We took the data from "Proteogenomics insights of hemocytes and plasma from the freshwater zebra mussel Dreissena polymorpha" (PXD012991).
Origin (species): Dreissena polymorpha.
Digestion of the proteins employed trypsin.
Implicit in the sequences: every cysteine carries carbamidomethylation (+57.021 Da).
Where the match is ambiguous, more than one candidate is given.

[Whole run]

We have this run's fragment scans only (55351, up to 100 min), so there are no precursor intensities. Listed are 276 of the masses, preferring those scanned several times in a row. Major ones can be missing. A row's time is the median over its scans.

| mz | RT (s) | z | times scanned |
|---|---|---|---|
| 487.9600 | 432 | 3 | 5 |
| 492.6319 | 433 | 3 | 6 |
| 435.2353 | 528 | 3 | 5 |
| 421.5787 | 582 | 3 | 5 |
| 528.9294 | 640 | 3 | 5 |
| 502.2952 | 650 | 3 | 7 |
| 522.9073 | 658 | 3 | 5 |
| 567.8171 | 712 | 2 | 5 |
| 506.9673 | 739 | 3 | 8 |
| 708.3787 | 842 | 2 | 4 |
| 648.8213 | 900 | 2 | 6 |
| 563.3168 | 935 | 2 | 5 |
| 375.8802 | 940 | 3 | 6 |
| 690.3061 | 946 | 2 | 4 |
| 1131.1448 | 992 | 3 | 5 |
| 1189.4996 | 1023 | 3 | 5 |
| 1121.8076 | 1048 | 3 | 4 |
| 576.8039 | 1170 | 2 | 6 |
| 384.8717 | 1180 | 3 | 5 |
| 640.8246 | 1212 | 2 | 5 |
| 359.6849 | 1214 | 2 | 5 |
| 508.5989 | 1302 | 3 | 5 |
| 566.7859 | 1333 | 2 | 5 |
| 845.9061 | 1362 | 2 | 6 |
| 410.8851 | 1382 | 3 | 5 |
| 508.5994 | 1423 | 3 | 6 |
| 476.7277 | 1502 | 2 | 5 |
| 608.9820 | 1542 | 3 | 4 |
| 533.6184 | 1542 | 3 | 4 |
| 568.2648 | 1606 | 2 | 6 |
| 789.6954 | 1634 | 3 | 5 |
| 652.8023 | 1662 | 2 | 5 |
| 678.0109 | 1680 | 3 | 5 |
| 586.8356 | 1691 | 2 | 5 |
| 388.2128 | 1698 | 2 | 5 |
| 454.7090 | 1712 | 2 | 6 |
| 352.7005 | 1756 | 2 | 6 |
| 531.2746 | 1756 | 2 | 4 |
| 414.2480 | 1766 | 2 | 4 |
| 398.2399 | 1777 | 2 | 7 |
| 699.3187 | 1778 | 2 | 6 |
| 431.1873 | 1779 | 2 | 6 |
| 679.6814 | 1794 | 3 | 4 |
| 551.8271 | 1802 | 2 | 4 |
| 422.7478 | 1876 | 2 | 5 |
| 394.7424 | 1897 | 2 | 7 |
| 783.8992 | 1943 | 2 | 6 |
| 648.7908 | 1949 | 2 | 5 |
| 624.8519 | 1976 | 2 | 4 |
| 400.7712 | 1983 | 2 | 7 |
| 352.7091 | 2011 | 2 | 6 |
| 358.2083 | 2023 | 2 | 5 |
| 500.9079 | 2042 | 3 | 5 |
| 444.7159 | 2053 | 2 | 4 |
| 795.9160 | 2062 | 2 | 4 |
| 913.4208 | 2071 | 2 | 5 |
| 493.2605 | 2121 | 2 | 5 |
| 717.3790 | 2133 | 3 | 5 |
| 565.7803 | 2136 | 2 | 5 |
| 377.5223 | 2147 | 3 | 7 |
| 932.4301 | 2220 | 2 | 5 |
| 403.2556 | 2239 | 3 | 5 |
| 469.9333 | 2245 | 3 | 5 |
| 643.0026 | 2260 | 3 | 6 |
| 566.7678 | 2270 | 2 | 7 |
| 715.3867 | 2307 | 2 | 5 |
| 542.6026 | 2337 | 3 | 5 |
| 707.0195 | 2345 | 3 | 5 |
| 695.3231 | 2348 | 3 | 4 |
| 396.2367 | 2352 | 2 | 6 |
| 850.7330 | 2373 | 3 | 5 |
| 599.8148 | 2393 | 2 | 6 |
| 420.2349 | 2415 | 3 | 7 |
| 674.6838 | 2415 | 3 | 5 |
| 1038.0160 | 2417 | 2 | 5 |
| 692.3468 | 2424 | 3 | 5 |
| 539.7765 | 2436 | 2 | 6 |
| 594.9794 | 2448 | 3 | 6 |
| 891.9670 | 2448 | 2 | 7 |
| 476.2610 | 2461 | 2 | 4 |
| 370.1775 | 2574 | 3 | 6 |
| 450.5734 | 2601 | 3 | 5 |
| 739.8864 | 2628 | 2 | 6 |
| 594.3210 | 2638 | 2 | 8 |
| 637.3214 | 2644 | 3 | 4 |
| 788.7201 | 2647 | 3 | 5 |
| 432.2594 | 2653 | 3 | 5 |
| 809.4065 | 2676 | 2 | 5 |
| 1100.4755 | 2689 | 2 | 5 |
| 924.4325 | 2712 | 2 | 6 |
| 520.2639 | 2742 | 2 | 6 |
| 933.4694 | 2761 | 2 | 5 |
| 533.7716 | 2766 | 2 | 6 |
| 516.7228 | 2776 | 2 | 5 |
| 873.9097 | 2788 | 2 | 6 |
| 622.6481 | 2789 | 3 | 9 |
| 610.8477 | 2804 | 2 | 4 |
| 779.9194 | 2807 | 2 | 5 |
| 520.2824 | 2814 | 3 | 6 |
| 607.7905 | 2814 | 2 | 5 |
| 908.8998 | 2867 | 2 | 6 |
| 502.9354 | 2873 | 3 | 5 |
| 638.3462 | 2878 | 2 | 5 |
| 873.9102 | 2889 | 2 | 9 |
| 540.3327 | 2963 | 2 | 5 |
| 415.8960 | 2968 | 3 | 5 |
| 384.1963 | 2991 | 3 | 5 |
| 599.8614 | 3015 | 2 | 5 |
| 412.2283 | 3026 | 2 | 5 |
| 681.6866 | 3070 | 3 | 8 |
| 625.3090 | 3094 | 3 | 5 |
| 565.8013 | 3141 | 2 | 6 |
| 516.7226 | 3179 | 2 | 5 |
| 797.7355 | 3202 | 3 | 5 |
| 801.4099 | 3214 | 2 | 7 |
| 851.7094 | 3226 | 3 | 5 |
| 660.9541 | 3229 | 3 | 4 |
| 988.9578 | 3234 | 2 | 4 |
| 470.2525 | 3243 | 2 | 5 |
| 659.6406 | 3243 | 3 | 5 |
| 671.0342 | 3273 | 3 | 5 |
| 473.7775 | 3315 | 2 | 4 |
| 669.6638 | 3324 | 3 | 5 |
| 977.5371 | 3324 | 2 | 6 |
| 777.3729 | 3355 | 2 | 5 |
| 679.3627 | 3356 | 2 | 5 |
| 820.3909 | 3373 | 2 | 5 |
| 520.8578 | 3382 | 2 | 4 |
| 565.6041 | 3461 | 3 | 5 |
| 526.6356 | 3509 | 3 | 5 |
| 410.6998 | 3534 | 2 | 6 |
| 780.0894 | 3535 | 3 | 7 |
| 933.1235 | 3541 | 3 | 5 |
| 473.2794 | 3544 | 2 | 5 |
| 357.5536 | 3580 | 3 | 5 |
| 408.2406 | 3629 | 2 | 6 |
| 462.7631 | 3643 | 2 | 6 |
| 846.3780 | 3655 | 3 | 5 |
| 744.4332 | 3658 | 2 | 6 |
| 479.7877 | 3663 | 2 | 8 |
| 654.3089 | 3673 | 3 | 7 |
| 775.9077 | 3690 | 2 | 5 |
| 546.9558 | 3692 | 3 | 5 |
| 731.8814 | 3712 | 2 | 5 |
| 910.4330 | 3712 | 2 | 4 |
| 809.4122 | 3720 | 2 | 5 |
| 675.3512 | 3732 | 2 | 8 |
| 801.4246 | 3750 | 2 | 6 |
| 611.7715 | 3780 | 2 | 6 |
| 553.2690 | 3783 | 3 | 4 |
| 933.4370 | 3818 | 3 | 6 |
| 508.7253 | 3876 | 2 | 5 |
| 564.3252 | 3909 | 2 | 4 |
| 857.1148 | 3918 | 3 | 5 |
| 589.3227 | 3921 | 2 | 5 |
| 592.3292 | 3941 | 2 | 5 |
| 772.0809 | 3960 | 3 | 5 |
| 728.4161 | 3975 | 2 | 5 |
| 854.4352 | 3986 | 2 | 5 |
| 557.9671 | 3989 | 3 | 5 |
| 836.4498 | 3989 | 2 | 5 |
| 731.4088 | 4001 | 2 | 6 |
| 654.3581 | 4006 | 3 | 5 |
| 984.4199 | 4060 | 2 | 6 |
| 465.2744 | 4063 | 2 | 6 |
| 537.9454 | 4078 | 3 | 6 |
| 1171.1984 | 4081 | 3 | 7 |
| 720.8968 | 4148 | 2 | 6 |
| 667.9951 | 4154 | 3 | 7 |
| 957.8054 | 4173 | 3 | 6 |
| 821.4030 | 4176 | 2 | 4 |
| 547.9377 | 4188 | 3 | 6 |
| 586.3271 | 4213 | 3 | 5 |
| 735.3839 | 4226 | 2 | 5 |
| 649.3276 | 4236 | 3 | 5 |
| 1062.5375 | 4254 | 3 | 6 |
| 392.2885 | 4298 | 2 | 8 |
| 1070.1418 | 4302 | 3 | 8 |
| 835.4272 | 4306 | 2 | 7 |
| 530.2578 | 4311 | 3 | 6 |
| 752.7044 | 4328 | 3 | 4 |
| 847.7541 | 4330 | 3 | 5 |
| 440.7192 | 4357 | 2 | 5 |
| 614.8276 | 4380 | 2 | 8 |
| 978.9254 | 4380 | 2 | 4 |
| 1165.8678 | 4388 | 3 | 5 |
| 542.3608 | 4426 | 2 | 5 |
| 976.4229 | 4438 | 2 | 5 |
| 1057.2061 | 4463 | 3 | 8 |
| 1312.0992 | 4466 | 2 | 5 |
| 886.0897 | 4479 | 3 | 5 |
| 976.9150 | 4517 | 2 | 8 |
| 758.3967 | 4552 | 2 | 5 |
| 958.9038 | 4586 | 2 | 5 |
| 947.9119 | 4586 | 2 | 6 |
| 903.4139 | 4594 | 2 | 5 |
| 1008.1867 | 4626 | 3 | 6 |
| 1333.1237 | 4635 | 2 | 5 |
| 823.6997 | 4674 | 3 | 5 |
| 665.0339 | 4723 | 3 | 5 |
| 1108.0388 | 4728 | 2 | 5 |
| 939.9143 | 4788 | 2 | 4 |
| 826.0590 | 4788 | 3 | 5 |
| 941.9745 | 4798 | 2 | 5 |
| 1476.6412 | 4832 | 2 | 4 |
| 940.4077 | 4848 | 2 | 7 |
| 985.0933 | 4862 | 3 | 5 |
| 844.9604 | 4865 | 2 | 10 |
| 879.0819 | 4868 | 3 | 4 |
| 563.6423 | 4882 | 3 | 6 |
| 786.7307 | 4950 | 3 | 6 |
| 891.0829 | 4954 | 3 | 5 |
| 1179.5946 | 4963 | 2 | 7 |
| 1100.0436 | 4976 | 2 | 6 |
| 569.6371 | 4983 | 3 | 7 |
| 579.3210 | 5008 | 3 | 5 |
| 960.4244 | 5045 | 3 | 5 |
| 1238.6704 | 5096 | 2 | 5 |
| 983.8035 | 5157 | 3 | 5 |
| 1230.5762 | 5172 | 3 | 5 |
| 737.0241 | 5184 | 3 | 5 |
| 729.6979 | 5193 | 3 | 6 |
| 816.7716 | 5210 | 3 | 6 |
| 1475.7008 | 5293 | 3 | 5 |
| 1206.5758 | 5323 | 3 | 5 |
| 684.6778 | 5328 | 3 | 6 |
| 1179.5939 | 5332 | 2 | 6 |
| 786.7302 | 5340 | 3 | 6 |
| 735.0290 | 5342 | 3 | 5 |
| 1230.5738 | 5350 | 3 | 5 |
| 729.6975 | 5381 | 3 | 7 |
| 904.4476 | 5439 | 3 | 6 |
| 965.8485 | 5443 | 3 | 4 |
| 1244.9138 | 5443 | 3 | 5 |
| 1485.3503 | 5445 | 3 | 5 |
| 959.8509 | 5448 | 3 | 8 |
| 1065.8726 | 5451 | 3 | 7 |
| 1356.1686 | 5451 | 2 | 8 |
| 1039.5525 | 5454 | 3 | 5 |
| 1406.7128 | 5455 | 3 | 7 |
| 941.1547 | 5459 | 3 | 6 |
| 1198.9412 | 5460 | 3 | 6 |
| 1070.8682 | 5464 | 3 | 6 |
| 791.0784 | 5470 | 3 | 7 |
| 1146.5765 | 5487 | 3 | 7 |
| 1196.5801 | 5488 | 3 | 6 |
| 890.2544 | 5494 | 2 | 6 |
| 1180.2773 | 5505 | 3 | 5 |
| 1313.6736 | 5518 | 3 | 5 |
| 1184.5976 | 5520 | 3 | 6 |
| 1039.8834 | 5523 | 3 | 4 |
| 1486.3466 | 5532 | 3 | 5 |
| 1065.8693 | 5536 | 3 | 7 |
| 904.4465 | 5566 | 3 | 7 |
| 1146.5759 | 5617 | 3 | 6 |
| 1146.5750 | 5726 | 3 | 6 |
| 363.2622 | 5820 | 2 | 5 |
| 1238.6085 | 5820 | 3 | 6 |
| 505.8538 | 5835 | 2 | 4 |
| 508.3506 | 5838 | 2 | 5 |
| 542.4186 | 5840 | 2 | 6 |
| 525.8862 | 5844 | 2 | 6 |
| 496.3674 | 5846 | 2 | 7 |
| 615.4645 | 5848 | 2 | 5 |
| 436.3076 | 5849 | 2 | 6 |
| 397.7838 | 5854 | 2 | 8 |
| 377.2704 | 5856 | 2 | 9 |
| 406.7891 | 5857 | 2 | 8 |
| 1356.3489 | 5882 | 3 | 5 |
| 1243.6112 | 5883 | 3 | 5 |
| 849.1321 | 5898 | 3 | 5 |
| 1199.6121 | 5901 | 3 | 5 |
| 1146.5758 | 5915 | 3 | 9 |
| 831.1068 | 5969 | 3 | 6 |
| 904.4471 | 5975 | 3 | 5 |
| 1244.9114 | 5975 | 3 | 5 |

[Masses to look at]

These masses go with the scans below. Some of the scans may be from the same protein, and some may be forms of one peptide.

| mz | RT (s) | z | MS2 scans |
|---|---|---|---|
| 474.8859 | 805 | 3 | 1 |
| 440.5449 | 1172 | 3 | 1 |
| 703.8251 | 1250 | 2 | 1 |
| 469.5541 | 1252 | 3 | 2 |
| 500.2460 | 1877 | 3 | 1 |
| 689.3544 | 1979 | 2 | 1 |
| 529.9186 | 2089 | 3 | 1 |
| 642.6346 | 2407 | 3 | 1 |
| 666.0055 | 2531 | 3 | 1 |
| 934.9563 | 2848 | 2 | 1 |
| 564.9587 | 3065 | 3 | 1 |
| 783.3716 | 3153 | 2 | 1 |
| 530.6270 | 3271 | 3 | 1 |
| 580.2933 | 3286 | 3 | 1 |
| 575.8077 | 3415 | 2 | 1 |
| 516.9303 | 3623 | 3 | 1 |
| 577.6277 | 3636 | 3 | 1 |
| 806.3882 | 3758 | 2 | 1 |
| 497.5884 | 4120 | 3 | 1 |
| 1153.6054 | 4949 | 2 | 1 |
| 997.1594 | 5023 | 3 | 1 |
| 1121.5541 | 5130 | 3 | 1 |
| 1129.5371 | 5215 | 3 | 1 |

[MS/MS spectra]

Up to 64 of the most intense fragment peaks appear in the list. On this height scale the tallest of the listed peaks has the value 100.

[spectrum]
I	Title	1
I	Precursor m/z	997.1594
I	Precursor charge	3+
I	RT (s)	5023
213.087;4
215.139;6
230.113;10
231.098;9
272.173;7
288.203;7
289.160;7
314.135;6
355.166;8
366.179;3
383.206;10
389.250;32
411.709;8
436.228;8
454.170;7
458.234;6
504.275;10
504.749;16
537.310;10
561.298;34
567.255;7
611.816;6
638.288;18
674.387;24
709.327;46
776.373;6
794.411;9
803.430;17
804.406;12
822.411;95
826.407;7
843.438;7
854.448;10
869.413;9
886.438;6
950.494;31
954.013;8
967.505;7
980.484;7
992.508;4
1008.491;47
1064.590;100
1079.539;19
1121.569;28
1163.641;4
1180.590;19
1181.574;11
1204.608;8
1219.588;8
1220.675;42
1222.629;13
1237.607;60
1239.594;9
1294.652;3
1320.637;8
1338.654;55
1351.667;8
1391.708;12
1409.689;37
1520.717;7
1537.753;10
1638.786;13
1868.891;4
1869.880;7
Best candidate: HGGSDLAALWLTETQATGTEFELGDTLR (0.99)
Source protein: Arpin (DPMN_094803, A0A9D4R299)
Identified fragments: int. TE-H2O 213.087, int. LT 215.139, int. TQ 230.113, int. TE 231.098, y2 288.203, b8²⁺ 355.166, y3 389.250, b9²⁺ 411.709, b5 454.170, y4 504.275, b10²⁺ 504.749, y5 561.298, b6 567.255, b12²⁺ 611.816, b7 638.288, y6 674.387, b8 709.327, a9 794.411, y7 803.430, b9-H2O 804.406, b9 822.411, b16²⁺ 826.407, y8 950.494, b10 1008.491, y9 1079.539, b11 1121.569, y10 1180.590, b12-H2O 1204.608, y11-H2O 1219.588, b12 1222.629, y11 1237.607, y12-H2O 1320.637, y12 1338.654, b13 1351.667, y13 1409.689, y14-NH3 1520.717, y14 1537.753, y15 1638.786, y17 1868.891, y17+i 1869.880

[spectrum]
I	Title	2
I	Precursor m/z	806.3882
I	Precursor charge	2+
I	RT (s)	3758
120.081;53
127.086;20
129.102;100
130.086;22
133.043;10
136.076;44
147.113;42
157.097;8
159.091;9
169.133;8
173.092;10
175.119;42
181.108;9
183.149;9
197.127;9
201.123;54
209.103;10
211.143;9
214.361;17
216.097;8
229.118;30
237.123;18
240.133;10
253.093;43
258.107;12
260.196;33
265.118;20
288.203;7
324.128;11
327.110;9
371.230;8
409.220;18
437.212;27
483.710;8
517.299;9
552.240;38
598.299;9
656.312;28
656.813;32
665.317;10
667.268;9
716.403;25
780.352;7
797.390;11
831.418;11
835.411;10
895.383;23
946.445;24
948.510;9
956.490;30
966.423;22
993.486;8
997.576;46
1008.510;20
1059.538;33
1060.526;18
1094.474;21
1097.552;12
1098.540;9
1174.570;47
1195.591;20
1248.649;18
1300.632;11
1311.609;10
Best candidate: DLAHDLDDAQQELK via the M+1 peak (0.99)
Source protein: Endoplasmic reticulum transmembrane protein (DPMN_005092, A0A9D4MSU0)
Identified fragments: y1-H2O 129.102, y1-NH3 130.086, y1 147.113, int. AH-CO 181.108, a2 201.123, int. AH 209.103, b2 229.118, int. HD 253.093, int. QE 258.107, y2 260.196, int. AHD 324.128, y3-H2O 371.230, a4 409.220, b4 437.212, b9²⁺ 483.710, y4 517.299, b5 552.240, y11²⁺ 656.312, y11²⁺+i 656.813, b6 665.317, y6 716.403, b7 780.352, y7 831.418, b8 895.383, y8 946.445, b9 966.423, y9 1059.538, b10 1094.474, y10 1174.570, y11 1311.609

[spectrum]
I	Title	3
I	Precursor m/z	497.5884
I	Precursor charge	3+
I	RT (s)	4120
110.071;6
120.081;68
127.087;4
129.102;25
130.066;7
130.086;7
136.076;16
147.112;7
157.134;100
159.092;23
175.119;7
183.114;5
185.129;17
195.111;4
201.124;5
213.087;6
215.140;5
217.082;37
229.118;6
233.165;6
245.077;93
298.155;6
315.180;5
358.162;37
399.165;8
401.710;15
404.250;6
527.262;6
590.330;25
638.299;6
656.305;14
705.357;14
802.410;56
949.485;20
Best candidate: ALDELFPDWKEK (0.99)
Source protein: Electron transfer flavoprotein-ubiquinone oxidoreductase (DPMN_116365, A0A9D4KPP5)
Identified fragments: immonium F 120.081, y1-H2O 129.102, y2-NH3²⁺ 130.066, y1-NH3 130.086, y1 147.112, a2 157.134, immonium W 159.092, b2 185.129, int. LD-CO 201.124, int. PD 213.087, int. DE-CO 217.082, int. LD 229.118, int. DE 245.077, int. WK 315.180, int. LDE 358.162, int. PDW 399.165, y6²⁺ 401.710, y3 404.250, int. PDWK 527.262, y4 590.330, int. PDWKE 656.305, y5 705.357, y6 802.410, y7 949.485

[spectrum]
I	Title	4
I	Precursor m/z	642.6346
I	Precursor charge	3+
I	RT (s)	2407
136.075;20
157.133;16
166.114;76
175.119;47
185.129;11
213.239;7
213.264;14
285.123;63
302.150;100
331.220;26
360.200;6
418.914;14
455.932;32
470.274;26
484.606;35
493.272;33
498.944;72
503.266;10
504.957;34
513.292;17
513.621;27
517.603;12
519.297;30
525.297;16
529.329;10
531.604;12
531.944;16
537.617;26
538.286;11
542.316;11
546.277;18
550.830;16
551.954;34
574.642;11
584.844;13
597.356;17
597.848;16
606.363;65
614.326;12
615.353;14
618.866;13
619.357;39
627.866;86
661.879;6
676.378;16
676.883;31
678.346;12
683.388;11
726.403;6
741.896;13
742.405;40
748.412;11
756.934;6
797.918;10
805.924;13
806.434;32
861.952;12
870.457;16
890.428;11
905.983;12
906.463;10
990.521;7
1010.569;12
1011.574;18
Best candidate: no reliable match

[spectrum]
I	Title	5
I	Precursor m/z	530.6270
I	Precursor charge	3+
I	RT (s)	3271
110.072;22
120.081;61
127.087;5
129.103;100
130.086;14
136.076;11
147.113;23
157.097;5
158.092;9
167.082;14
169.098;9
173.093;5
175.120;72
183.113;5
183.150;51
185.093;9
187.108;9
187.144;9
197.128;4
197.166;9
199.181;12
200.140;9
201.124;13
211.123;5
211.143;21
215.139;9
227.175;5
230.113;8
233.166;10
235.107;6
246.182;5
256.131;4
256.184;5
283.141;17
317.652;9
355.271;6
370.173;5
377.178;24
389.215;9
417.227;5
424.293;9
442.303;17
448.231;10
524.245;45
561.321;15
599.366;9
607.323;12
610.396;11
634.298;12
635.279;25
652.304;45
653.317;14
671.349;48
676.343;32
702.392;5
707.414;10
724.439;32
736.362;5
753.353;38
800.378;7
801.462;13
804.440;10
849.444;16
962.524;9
Best candidate: KLISPANLTQFSDR (0.99)
Source protein: Arpin (DPMN_094803, A0A9D4R299)
Identified fragments: immonium F 120.081, y1-NH3 158.092, y1 175.120, int. SPA 256.131, int. PAN 283.141, y5-H2O²⁺ 317.652, b3 355.271, int. SPAN 370.173, y3 377.178, b4-H2O 424.293, b4 442.303, y4 524.245, b6 610.396, y5-H2O 634.298, y5-NH3 635.279, y5 652.304, b7-NH3 707.414, b7 724.439, y6 753.353

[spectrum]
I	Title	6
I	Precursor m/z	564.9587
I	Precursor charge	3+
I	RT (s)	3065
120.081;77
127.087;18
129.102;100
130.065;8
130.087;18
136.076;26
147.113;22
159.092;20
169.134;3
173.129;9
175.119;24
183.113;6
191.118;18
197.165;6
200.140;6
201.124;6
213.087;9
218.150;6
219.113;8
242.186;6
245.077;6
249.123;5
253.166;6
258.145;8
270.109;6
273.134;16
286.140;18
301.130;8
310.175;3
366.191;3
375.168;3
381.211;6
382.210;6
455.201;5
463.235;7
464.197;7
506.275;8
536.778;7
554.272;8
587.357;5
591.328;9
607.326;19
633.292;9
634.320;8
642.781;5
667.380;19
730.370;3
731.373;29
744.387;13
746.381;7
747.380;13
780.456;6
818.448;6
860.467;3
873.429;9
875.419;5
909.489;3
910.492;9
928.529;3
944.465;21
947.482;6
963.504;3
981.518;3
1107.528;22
Best candidate: KLM[Oxidation]DEIENLKNMAK (0.90)
Source protein: Endoplasmic reticulum transmembrane protein (DPMN_005092, A0A9D4MSU0)
Identified fragments: y1-H2O 129.102, y1-NH3 130.087, y1 147.113, y2-H2O 200.140, y2-NH3 201.124, y2 218.150, b2 242.186, y4 463.235, y5 591.328, b5 633.292, b6 746.381, y7 818.448, b7 875.419

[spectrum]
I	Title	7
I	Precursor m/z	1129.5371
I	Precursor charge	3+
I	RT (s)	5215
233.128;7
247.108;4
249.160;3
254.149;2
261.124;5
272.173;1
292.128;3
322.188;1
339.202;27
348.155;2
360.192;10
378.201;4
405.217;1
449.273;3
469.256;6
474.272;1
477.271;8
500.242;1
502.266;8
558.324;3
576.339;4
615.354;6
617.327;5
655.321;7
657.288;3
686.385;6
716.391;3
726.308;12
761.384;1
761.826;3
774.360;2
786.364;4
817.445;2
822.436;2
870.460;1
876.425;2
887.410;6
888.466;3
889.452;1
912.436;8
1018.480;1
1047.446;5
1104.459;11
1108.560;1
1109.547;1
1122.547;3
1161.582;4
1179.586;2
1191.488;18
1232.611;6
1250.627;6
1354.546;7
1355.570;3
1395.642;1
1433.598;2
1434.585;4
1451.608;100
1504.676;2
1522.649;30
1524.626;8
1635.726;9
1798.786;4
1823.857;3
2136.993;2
Best candidate: YTIVVSATASDAAPLQYLAPYSGCTMGEFFR (0.99)
Source protein: ATPase F1/V1/A1 complex alpha/beta subunit nucleotide-binding domain-containing protein (DPMN_112921, A0A9D4QRC8)
Identified fragments: int. PY-CO 233.128, b2-H2O 247.108, int. PY 261.124, int. QY 292.128, y2 322.188, int. PLQ 339.202, int. PYS 348.155, b3-H2O 360.192, b3 378.201, a4 449.273, y3 469.256, b4 477.271, int. PLQY 502.266, b5-H2O 558.324, b5 576.339, int. PLQYL 615.354, y5 655.321, int. PLQYLA 686.385, b7-H2O 716.391, y12²⁺ 726.308, y13²⁺ 761.826, y6 786.364, b8-H2O 817.445, y7 887.410, y8 1047.446, y9 1104.459, b11 1108.560, b12-H2O 1161.582, b12 1179.586, y10 1191.488, b13-H2O 1232.611, b13 1250.627, y11 1354.546, y12-H2O 1433.598, y12-NH3 1434.585, y12 1451.608, y13 1522.649, y14 1635.726, y15 1798.786, y18 2136.993

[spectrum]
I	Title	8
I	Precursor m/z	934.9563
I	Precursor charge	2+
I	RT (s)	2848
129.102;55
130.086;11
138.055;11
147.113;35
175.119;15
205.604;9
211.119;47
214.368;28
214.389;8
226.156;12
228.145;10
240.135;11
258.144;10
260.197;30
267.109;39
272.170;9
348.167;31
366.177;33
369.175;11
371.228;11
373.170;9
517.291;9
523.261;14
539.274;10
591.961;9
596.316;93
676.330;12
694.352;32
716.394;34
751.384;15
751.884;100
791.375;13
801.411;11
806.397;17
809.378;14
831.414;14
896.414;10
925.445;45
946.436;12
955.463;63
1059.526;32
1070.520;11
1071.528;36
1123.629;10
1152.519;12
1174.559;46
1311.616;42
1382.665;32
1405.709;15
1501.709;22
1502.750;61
Best candidate: EKDLAHDLDDAQQELK via the M+1 peak (0.99)
Source protein: Endoplasmic reticulum transmembrane protein (DPMN_005092, A0A9D4MSU0)
Identified fragments: y1-H2O 129.102, y1-NH3 130.086, y1 147.113, b2-H2O 240.135, b2 258.144, y2 260.197, int. HDL 366.177, y3-H2O 371.228, b3 373.170, y4 517.291, b5-H2O 539.274, b6 694.352, y6 716.394, b7-H2O 791.375, b7 809.378, y7 831.414, precursor-H2O²⁺ 925.445, y8 946.436, y9 1059.526, b10 1152.519, y10 1174.559, y11 1311.616, y12 1382.665

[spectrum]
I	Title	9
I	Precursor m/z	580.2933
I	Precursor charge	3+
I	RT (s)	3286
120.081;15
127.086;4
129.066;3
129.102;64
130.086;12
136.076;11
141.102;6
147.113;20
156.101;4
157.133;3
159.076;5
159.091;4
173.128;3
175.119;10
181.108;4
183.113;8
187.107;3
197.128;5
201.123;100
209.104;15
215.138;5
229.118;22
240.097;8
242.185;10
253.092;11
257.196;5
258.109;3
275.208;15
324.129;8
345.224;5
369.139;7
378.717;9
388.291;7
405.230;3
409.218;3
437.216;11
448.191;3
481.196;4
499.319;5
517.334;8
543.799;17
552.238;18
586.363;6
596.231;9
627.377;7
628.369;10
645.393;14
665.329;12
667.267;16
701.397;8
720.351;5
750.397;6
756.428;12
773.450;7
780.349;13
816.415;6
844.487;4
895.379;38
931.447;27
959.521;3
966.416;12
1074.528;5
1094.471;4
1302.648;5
Best candidate: DLAHDLDDAQQELKK (0.99)
Source protein: Endoplasmic reticulum transmembrane protein (DPMN_005092, A0A9D4MSU0)
Identified fragments: y1-H2O 129.102, y1-NH3 130.086, y1 147.113, int. AH-CO 181.108, a2 201.123, int. AH 209.104, b2 229.118, int. QE-H2O 240.097, int. LK 242.185, int. HD 253.092, y2-H2O 257.196, int. QE 258.109, y2 275.208, int. AHD 324.129, y6-NH3²⁺ 378.717, y3 388.291, a4 409.218, b4 437.216, b8²⁺ 448.191, y4-H2O 499.319, y4 517.334, b5 552.238, y5-H2O 627.377, y5-NH3 628.369, y5 645.393, b6 665.329, y12²⁺ 720.351, y6-NH3 756.428, y6 773.450, b7 780.349, y7 844.487, b8 895.379, y8 959.521, b9 966.416, y9 1074.528, b10 1094.471, y11 1302.648

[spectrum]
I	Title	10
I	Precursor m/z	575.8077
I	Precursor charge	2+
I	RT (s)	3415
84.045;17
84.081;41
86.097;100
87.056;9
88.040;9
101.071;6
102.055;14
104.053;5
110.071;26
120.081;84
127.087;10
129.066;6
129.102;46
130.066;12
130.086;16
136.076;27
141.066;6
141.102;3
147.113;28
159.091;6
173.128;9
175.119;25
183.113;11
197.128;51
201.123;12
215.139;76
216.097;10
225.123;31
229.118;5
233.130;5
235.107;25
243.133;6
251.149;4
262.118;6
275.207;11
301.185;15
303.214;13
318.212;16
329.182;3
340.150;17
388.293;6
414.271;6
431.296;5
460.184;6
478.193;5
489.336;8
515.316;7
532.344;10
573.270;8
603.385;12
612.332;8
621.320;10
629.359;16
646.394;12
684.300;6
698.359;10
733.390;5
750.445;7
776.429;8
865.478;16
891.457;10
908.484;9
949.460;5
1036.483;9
Best candidate: ELDFNTLK[Carbamyl]K (0.90)
Source protein: Endoplasmic reticulum transmembrane protein (DPMN_005092, A0A9D4MSU0)
Identified fragments: immonium E-H2O 84.045, immonium K-NH3 84.081, immonium L/I 86.097, immonium N 87.056, immonium D 88.040, a1 102.055, immonium F 120.081, y1-H2O 129.102, y1-NH3 130.086, y1 147.113, int. LD-CO 201.123, a2 215.139, int. NT 216.097, b2-H2O 225.123, int. LD 229.118, b2 243.133, int. FN 262.118, y2-NH3 301.185, y2 318.212, int. NTL 329.182, b3-H2O 340.150, y3-NH3 414.271, y3 431.296, int. DFNT 478.193, y4-NH3 515.316, y4 532.344, y5-NH3 629.359, y5 646.394, y6-NH3 776.429, y7-NH3 891.457, y7 908.484

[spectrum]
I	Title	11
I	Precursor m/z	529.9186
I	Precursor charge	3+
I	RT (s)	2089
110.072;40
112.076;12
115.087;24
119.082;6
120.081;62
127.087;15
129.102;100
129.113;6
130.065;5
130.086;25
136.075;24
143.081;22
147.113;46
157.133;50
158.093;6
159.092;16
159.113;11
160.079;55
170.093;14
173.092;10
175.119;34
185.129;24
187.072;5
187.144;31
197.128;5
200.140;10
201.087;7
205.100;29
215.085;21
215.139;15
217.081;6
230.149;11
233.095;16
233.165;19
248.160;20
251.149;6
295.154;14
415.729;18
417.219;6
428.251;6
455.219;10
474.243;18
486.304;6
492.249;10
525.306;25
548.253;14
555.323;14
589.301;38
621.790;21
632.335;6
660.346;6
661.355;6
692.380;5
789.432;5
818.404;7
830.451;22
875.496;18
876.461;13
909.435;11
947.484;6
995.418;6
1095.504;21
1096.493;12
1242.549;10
Best candidate: MTIFGEGCHGHLTK (0.99)
Source protein: Electron transfer flavoprotein-ubiquinone oxidoreductase (DPMN_116365, A0A9D4KPP5)
Identified fragments: immonium H 110.072, immonium F 120.081, y1-H2O 129.102, y1-NH3 130.086, y1 147.113, a2 205.100, b2-H2O 215.085, y2-H2O 230.149, b2 233.095, y2 248.160, y8²⁺ 455.219, y10²⁺ 548.253, y5 555.323, y11²⁺ 621.790, y6 692.380, y8 909.435, y10 1095.504

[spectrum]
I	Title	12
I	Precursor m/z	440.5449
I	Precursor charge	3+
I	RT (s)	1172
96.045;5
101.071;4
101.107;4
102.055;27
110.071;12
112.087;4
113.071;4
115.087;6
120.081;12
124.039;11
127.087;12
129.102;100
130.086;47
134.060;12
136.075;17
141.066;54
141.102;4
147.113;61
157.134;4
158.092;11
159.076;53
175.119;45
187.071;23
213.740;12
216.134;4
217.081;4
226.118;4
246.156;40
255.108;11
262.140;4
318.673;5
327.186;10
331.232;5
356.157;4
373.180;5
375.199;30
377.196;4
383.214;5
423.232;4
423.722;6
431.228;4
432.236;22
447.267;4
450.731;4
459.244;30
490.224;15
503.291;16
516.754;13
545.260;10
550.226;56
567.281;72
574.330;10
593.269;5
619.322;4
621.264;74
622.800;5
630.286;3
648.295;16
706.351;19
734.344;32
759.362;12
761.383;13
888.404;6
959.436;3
Best candidate: GETDRLGTDEAR (0.99)
Source protein: Arpin (DPMN_094803, A0A9D4R299)
Identified fragments: immonium E 102.055, immonium R-NH3 112.087, y1-NH3 158.092, a2 159.076, y1 175.119, b2 187.071, y2 246.156, int. TDR 373.180, y3 375.199, y8-NH3²⁺ 450.731, y8²⁺ 459.244, y4 490.224, y9²⁺ 516.754, y10²⁺ 567.281, y11-H2O²⁺ 622.800, y6-H2O 630.286, y6 648.295, y7 761.383

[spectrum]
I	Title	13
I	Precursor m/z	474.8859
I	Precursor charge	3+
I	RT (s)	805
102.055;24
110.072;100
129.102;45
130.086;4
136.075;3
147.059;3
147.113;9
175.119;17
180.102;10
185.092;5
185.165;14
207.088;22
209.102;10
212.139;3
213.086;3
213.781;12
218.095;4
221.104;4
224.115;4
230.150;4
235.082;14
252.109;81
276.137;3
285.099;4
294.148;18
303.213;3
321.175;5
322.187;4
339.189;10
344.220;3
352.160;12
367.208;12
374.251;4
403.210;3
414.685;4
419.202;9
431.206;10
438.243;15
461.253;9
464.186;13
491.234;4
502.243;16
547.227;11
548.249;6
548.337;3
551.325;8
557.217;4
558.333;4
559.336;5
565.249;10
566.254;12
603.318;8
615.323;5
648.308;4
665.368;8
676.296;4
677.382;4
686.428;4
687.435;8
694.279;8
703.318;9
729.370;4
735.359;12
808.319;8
Best candidate: HNPDTENLAHM[Oxidation]K (0.99)
Source protein: Endoplasmic reticulum transmembrane protein (DPMN_005092, A0A9D4MSU0)
Identified fragments: immonium E 102.055, immonium H 110.072, y1-H2O 129.102, y1-NH3 130.086, y1 147.113, int. PD-CO 185.092, int. AH 209.102, int. PD 213.086, a2 224.115, y2-CH4SO 230.150, b2-NH3 235.082, b2 252.109, y2-H2O 276.137, int. HM[Oxidation] 285.099, y2 294.148, int. LAH 322.187, y3-CH4SO 367.208, y3 431.206, y4-CH4SO 438.243, b4 464.186, y4 502.243, b5-H2O 547.227, y5-CH4SO 551.325, int. PDTEN 557.217, b10²⁺ 565.249, y5 615.323, y6-CH4SO 665.368, b6 694.279, y6 729.370, b7 808.319
Looks chimeric with: RFDEQAANDKAR/3 at m/z 474.24, with y1 175.119, y3 374.251, b3 419.202, b4 548.249, y5 603.318

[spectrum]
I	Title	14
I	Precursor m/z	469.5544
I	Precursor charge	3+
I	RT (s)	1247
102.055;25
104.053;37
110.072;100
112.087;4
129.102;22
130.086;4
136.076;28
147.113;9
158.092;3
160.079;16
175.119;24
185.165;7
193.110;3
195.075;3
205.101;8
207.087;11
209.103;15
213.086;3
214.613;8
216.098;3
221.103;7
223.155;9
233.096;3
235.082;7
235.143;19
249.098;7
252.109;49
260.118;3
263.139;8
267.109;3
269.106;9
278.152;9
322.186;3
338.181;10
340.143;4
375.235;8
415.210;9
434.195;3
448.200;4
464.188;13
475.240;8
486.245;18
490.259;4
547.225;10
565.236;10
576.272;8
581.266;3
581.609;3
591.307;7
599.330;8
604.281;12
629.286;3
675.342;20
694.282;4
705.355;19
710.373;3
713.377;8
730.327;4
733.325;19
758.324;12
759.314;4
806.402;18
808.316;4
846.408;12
Compared with scan 13, the neutral mass is about 15.99 Da lighter. Recurring here: that scan's b2, b4, b6, b7 and y1. Moved by the same mass: that scan's y2 to 278.152, y3 to 415.210, y4 to 486.245, y5 to 599.330, y6 to 713.377.
Best candidate: HNPDTENLAHMK (0.99)
Source protein: Endoplasmic reticulum transmembrane protein (DPMN_005092, A0A9D4MSU0)
Identified fragments: immonium E 102.055, immonium M 104.053, immonium H 110.072, y1-H2O 129.102, y1-NH3 130.086, y1 147.113, int. AH 209.103, int. PD 213.086, b2-NH3 235.082, b2 252.109, int. HM 269.106, y2 278.152, int. LAH 322.186, int. AHM 340.143, y3 415.210, b4 464.188, y4 486.245, b5-H2O 547.225, b5 565.236, y5 599.330, b6 694.282, y6 713.377, b7 808.316

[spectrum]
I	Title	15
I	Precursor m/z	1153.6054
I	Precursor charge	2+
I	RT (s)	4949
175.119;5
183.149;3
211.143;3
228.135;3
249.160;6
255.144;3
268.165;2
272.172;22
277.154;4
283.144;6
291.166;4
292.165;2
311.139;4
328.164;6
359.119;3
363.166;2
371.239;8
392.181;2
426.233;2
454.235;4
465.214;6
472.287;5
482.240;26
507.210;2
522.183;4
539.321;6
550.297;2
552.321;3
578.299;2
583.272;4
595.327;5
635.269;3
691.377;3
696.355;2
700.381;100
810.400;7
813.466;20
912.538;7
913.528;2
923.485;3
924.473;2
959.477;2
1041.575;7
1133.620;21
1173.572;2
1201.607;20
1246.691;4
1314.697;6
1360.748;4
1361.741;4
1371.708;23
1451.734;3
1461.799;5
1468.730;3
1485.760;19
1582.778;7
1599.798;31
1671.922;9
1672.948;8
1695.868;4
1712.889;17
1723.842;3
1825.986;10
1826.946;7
Best candidate: IYDDQPLTNLPLINIEYSGK (0.99)
Source protein: Arpin (DPMN_094803, A0A9D4R299)
Identified fragments: a2 249.160, b2 277.154, y3 291.166, b3 392.181, y4 454.235, b4 507.210, y5 583.272, b5 635.269, y6 696.355, y7 810.400, y8 923.485, y10 1133.620, b10 1173.572, y11 1246.691, y12 1360.748, y12+i 1361.741, y13 1461.799, y15 1671.922

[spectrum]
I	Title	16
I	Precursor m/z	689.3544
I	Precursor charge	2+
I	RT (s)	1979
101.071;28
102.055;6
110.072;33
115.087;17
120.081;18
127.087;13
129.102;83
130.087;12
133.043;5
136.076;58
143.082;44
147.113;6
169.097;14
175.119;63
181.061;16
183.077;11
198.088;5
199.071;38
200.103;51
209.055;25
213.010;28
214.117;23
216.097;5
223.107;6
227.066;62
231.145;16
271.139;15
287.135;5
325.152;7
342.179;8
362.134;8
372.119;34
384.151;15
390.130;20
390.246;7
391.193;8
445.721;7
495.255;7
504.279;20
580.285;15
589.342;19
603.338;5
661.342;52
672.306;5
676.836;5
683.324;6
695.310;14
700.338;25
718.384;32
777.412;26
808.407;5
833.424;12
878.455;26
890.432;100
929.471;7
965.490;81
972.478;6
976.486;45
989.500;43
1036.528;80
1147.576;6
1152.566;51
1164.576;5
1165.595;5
Best candidate: AAAQASTSSVLSER (0.99)
Source protein: PRP1 splicing factor N-terminal domain-containing protein (DPMN_070788, A0A9D3Z6T4)
Identified fragments: immonium Q 101.071, immonium E 102.055, a2 115.087, b2 143.082, y1 175.119, b3 214.117, int. AAQ 271.139, y2-NH3 287.135, b4-NH3 325.152, b4 342.179, y3 391.193, y4 504.279, y5 603.338, y7 777.412, y8 878.455, y9 965.490, y10 1036.528, y11-NH3 1147.576, y11 1164.576

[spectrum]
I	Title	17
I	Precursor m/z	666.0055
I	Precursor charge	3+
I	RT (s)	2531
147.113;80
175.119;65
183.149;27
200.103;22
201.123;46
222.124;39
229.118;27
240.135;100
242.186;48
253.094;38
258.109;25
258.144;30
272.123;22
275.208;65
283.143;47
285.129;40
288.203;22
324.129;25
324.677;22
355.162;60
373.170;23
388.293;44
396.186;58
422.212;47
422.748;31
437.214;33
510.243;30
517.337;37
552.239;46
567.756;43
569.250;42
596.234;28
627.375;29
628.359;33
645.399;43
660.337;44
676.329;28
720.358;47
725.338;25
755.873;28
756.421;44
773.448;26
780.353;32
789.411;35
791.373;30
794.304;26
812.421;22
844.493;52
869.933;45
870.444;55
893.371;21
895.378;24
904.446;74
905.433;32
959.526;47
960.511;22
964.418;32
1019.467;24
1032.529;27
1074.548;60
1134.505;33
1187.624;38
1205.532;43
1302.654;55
Against scan 9, this peptide measures about 257.14 Da heavier. Recurring here: that scan's y4, y5, y6, y7, y8, y9, y11 and y12²⁺.
Best candidate: EKDLAHDLDDAQQELKK (0.99)
Source protein: Endoplasmic reticulum transmembrane protein (DPMN_005092, A0A9D4MSU0)
Identified fragments: y1 147.113, int. AQ 200.103, int. DL-CO 201.123, int. DL 229.118, b2-H2O 240.135, int. LK 242.186, int. HD 253.094, int. QE 258.109, b2 258.144, y2 275.208, int. AHD 324.129, b3-H2O 355.162, b3 373.170, y3 388.293, b7-H2O²⁺ 396.186, y7²⁺ 422.748, int. DLAH 437.214, b9-H2O²⁺ 510.243, y4 517.337, b10-H2O²⁺ 567.756, y5-H2O 627.375, y5-NH3 628.359, y5 645.399, precursor-NH3³⁺ 660.337, b6-H2O 676.329, y12²⁺ 720.358, y13²⁺ 755.873, y6-NH3 756.421, y6 773.448, b7-H2O 791.373, y14²⁺ 812.421, y7 844.493, y15²⁺ 869.933, b8-H2O 904.446, b8-NH3 905.433, y8 959.526, b9-H2O 1019.467, y9 1074.548, b10-H2O 1134.505, y10 1187.624, b11-H2O 1205.532, y11 1302.654

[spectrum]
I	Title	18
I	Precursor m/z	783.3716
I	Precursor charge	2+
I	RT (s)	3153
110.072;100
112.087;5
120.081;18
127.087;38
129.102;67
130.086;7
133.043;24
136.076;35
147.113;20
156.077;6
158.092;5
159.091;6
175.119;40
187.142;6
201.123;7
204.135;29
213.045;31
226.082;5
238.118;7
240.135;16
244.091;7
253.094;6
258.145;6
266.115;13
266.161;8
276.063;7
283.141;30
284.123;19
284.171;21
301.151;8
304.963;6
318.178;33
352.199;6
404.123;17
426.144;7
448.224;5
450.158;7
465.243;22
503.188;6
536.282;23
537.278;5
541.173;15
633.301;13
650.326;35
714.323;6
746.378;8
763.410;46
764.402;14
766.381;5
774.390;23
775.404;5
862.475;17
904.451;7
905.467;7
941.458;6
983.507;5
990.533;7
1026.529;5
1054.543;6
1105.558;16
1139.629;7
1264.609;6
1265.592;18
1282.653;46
Best candidate: unassigned

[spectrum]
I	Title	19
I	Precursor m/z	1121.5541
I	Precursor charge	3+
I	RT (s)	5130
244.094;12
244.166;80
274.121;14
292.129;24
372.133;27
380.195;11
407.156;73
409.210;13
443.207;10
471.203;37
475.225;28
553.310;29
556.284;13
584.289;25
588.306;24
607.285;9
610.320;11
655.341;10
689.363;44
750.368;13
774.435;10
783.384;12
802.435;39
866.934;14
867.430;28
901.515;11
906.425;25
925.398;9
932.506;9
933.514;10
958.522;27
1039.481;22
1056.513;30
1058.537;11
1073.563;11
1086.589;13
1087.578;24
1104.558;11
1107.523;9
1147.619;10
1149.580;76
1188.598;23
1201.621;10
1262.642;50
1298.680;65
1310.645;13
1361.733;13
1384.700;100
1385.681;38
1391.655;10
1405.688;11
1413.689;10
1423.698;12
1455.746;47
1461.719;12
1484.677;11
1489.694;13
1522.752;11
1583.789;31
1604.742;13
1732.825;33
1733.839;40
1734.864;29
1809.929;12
Best candidate: ALNEGGIQCIPDLTFPGGCVIGCSAGFLNVPK via the M+1 peak (0.90)
Source protein: Electron transfer flavoprotein-ubiquinone oxidoreductase (DPMN_116365, A0A9D4KPP5)
Identified fragments: int. EGG 244.094, y2 244.166, int. PGGC 372.133, int. PGGCV 471.203, int. PGGCVI 584.289, b7 655.341, b8 783.384, y17²⁺ 866.934, y17²⁺+i 867.430, y9 932.506, y9+i 933.514, b10-NH3 1039.481, b10 1056.513, y11 1149.580, y23-NH3²⁺ 1201.621, y12 1262.642, y13 1361.733, y17 1732.825, y17+i 1733.839

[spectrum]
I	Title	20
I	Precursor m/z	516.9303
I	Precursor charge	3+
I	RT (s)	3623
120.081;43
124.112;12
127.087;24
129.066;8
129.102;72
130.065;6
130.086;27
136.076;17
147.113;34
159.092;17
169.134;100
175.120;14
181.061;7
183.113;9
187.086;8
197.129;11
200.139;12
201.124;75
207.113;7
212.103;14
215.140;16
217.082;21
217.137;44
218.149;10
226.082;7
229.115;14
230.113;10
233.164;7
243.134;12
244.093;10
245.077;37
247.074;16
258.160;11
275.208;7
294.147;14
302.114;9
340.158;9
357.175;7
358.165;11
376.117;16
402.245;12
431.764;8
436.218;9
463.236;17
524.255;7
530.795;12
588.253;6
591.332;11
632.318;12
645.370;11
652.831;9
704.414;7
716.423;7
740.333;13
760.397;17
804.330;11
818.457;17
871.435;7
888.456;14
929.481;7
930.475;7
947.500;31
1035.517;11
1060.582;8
Relative to scan 6, the neutral mass is about 144.09 Da lighter. The peaks in common include that scan's y1, y2, y4, y5 and y7.
Best candidate: LMDEIENLKNMAK (0.99)
Source protein: Endoplasmic reticulum transmembrane protein (DPMN_005092, A0A9D4MSU0)
Identified fragments: y1-H2O 129.102, y1-NH3 130.086, y1 147.113, y2-H2O 200.139, y2-NH3 201.124, a2 217.137, y2 218.149, int. IEN 357.175, int. MDE 376.117, y4 463.236, y9²⁺ 530.795, y5 591.332, y11²⁺ 652.831, y6 704.414, y7 818.457, y8-H2O 929.481, y8-NH3 930.475, y8 947.500, y9 1060.582

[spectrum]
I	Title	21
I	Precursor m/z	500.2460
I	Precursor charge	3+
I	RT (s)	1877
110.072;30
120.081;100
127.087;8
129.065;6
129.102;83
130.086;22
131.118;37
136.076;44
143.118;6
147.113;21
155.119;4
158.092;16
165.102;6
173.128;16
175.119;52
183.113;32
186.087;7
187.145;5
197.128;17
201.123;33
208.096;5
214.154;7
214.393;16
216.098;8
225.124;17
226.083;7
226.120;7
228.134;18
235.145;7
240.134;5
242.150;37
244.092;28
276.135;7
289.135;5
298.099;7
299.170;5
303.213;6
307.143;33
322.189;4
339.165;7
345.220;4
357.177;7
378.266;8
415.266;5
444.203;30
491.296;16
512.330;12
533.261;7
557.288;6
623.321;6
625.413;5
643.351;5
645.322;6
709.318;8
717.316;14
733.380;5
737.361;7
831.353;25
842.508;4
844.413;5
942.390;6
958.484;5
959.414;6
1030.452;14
Best candidate: LQINAQNCIHCK (0.99)
Source protein: Electron transfer flavoprotein-ubiquinone oxidoreductase (DPMN_116365, A0A9D4KPP5)
Identified fragments: immonium H 110.072, y1-H2O 129.102, y1-NH3 130.086, y1 147.113, a2 214.154, b2-NH3 225.124, b2 242.150, y2-H2O 289.135, int. INA 299.170, y2 307.143, y3 444.203, y4 557.288, y5 717.316, y6 831.353, y7-NH3 942.390, y7 959.414, y8 1030.452

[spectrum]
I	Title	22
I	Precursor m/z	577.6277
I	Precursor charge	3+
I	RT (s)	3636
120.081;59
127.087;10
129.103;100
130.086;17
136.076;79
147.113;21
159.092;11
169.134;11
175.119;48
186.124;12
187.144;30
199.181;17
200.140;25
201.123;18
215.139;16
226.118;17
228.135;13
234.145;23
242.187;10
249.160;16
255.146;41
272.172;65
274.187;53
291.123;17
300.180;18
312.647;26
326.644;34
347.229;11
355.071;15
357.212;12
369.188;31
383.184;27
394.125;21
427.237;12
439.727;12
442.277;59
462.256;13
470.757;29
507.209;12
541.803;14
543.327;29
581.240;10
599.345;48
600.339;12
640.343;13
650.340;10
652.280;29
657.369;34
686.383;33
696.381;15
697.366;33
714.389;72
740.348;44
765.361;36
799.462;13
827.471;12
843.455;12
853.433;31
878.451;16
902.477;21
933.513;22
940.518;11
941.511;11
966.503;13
Best candidate: DN[Deamidated]GRHALIIYDDLSK (0.90)
Source protein: ATPase F1/V1/A1 complex alpha/beta subunit nucleotide-binding domain-containing protein (DPMN_112921, A0A9D4QRC8)
Identified fragments: y1-H2O 129.103, y1-NH3 130.086, immonium Y 136.076, y1 147.113, y2 234.145, b5²⁺ 291.123, b6²⁺ 326.644, y3 347.229, b7²⁺ 383.184, int. YDD 394.125, b8²⁺ 439.727, y4 462.256, int. IYDD 507.209, b5 581.240, b6 652.280, y6 740.348, b7 765.361, y7 853.433, b8 878.451, y8 966.503

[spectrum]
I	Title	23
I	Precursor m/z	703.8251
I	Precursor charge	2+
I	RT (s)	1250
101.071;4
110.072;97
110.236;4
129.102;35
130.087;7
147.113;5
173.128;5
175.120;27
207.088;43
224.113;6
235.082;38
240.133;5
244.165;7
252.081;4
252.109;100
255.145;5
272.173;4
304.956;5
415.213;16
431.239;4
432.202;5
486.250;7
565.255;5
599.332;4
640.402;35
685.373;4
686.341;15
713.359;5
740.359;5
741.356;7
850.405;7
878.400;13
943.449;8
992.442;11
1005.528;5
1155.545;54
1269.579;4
The same neutral mass as scan 14, in a different charge state and at about the same time. Recurring here: scan 14's b2, y1, y3, y4 and y5.
Best candidate: HNPDTENLAHMK (0.99)
Source protein: Endoplasmic reticulum transmembrane protein (DPMN_005092, A0A9D4MSU0)
Identified fragments: immonium H 110.072, y1-H2O 129.102, y1-NH3 130.087, y1 147.113, a2 224.113, b2-NH3 235.082, b2 252.109, y3 415.213, y4 486.250, b10²⁺ 565.255, y5 599.332, b9 992.442, y10 1155.545, y11 1269.579

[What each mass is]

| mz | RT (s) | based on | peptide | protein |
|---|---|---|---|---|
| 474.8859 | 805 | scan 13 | HNPDTENLAHM[Oxidation]K | Endoplasmic reticulum transmembrane protein (A0A9D4MSU0) |
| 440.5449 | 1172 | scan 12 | GETDRLGTDEAR | Arpin (A0A9D4R299) |
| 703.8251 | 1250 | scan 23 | HNPDTENLAHMK | Endoplasmic reticulum transmembrane protein (A0A9D4MSU0) |
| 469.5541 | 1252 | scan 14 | HNPDTENLAHMK | Endoplasmic reticulum transmembrane protein (A0A9D4MSU0) |
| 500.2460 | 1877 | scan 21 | LQINAQNCIHCK | Electron transfer flavoprotein-ubiquinone oxidoreductase (A0A9D4KPP5) |
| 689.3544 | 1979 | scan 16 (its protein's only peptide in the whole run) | AAAQASTSSVLSER | PRP1 splicing factor N-terminal domain-containing protein (A0A9D3Z6T4) (rests on one peptide) |
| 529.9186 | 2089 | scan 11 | MTIFGEGCHGHLTK | Electron transfer flavoprotein-ubiquinone oxidoreductase (A0A9D4KPP5) |
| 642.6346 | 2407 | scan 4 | unknown | - |
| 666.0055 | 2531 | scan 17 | EKDLAHDLDDAQQELKK | Endoplasmic reticulum transmembrane protein (A0A9D4MSU0) |
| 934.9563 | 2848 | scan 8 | EKDLAHDLDDAQQELK via the M+1 peak | Endoplasmic reticulum transmembrane protein (A0A9D4MSU0) |
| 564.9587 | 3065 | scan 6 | KLM[Oxidation]DEIENLKNMAK | Endoplasmic reticulum transmembrane protein (A0A9D4MSU0) |
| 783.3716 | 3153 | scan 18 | unknown | - |
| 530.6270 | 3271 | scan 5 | KLISPANLTQFSDR | Arpin (A0A9D4R299) |
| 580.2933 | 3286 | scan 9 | DLAHDLDDAQQELKK | Endoplasmic reticulum transmembrane protein (A0A9D4MSU0) |
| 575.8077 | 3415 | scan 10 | ELDFNTLK[Carbamyl]K | Endoplasmic reticulum transmembrane protein (A0A9D4MSU0) |
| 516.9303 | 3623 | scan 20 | LMDEIENLKNMAK | Endoplasmic reticulum transmembrane protein (A0A9D4MSU0) |
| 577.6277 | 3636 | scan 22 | DN[Deamidated]GRHALIIYDDLSK | ATPase F1/V1/A1 complex alpha/beta subunit nucleotide-binding domain-containing protein (A0A9D4QRC8) |
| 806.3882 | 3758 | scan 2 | DLAHDLDDAQQELK via the M+1 peak | Endoplasmic reticulum transmembrane protein (A0A9D4MSU0) |
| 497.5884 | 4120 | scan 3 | ALDELFPDWKEK | Electron transfer flavoprotein-ubiquinone oxidoreductase (A0A9D4KPP5) |
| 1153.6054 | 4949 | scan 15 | IYDDQPLTNLPLINIEYSGK | Arpin (A0A9D4R299) |
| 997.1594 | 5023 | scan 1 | HGGSDLAALWLTETQATGTEFELGDTLR | Arpin (A0A9D4R299) |
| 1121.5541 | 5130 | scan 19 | ALNEGGIQCIPDLTFPGGCVIGCSAGFLNVPK via the M+1 peak | Electron transfer flavoprotein-ubiquinone oxidoreductase (A0A9D4KPP5) |
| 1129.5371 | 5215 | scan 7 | YTIVVSATASDAAPLQYLAPYSGCTMGEFFR | ATPase F1/V1/A1 complex alpha/beta subunit nucleotide-binding domain-containing protein (A0A9D4QRC8) |

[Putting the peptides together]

- Scans 1, 5, 12 and 15: 4 peptides of Arpin (DPMN_094803, A0A9D4R299). These scans cover residues 32-51 and 134-187 of its 249 residues.
- Scans 2, 6, 8, 9, 10, 13, 14, 17, 20 and 23: 8 peptides of Endoplasmic reticulum transmembrane protein (DPMN_005092, A0A9D4MSU0). These scans cover residues 84-95, 149-162, 174-190 and 199-207 of its 227 residues.
- Scans 3, 11, 19 and 21: 4 peptides of Electron transfer flavoprotein-ubiquinone oxidoreductase (DPMN_116365, A0A9D4KPP5). These scans cover residues 13-24, 131-144, 254-285 and 468-479 of its 506 residues.
- Scans 7 and 22: 2 peptides of ATPase F1/V1/A1 complex alpha/beta subunit nucleotide-binding domain-containing protein (DPMN_112921, A0A9D4QRC8). These scans cover residues 3-48 of its 60 residues.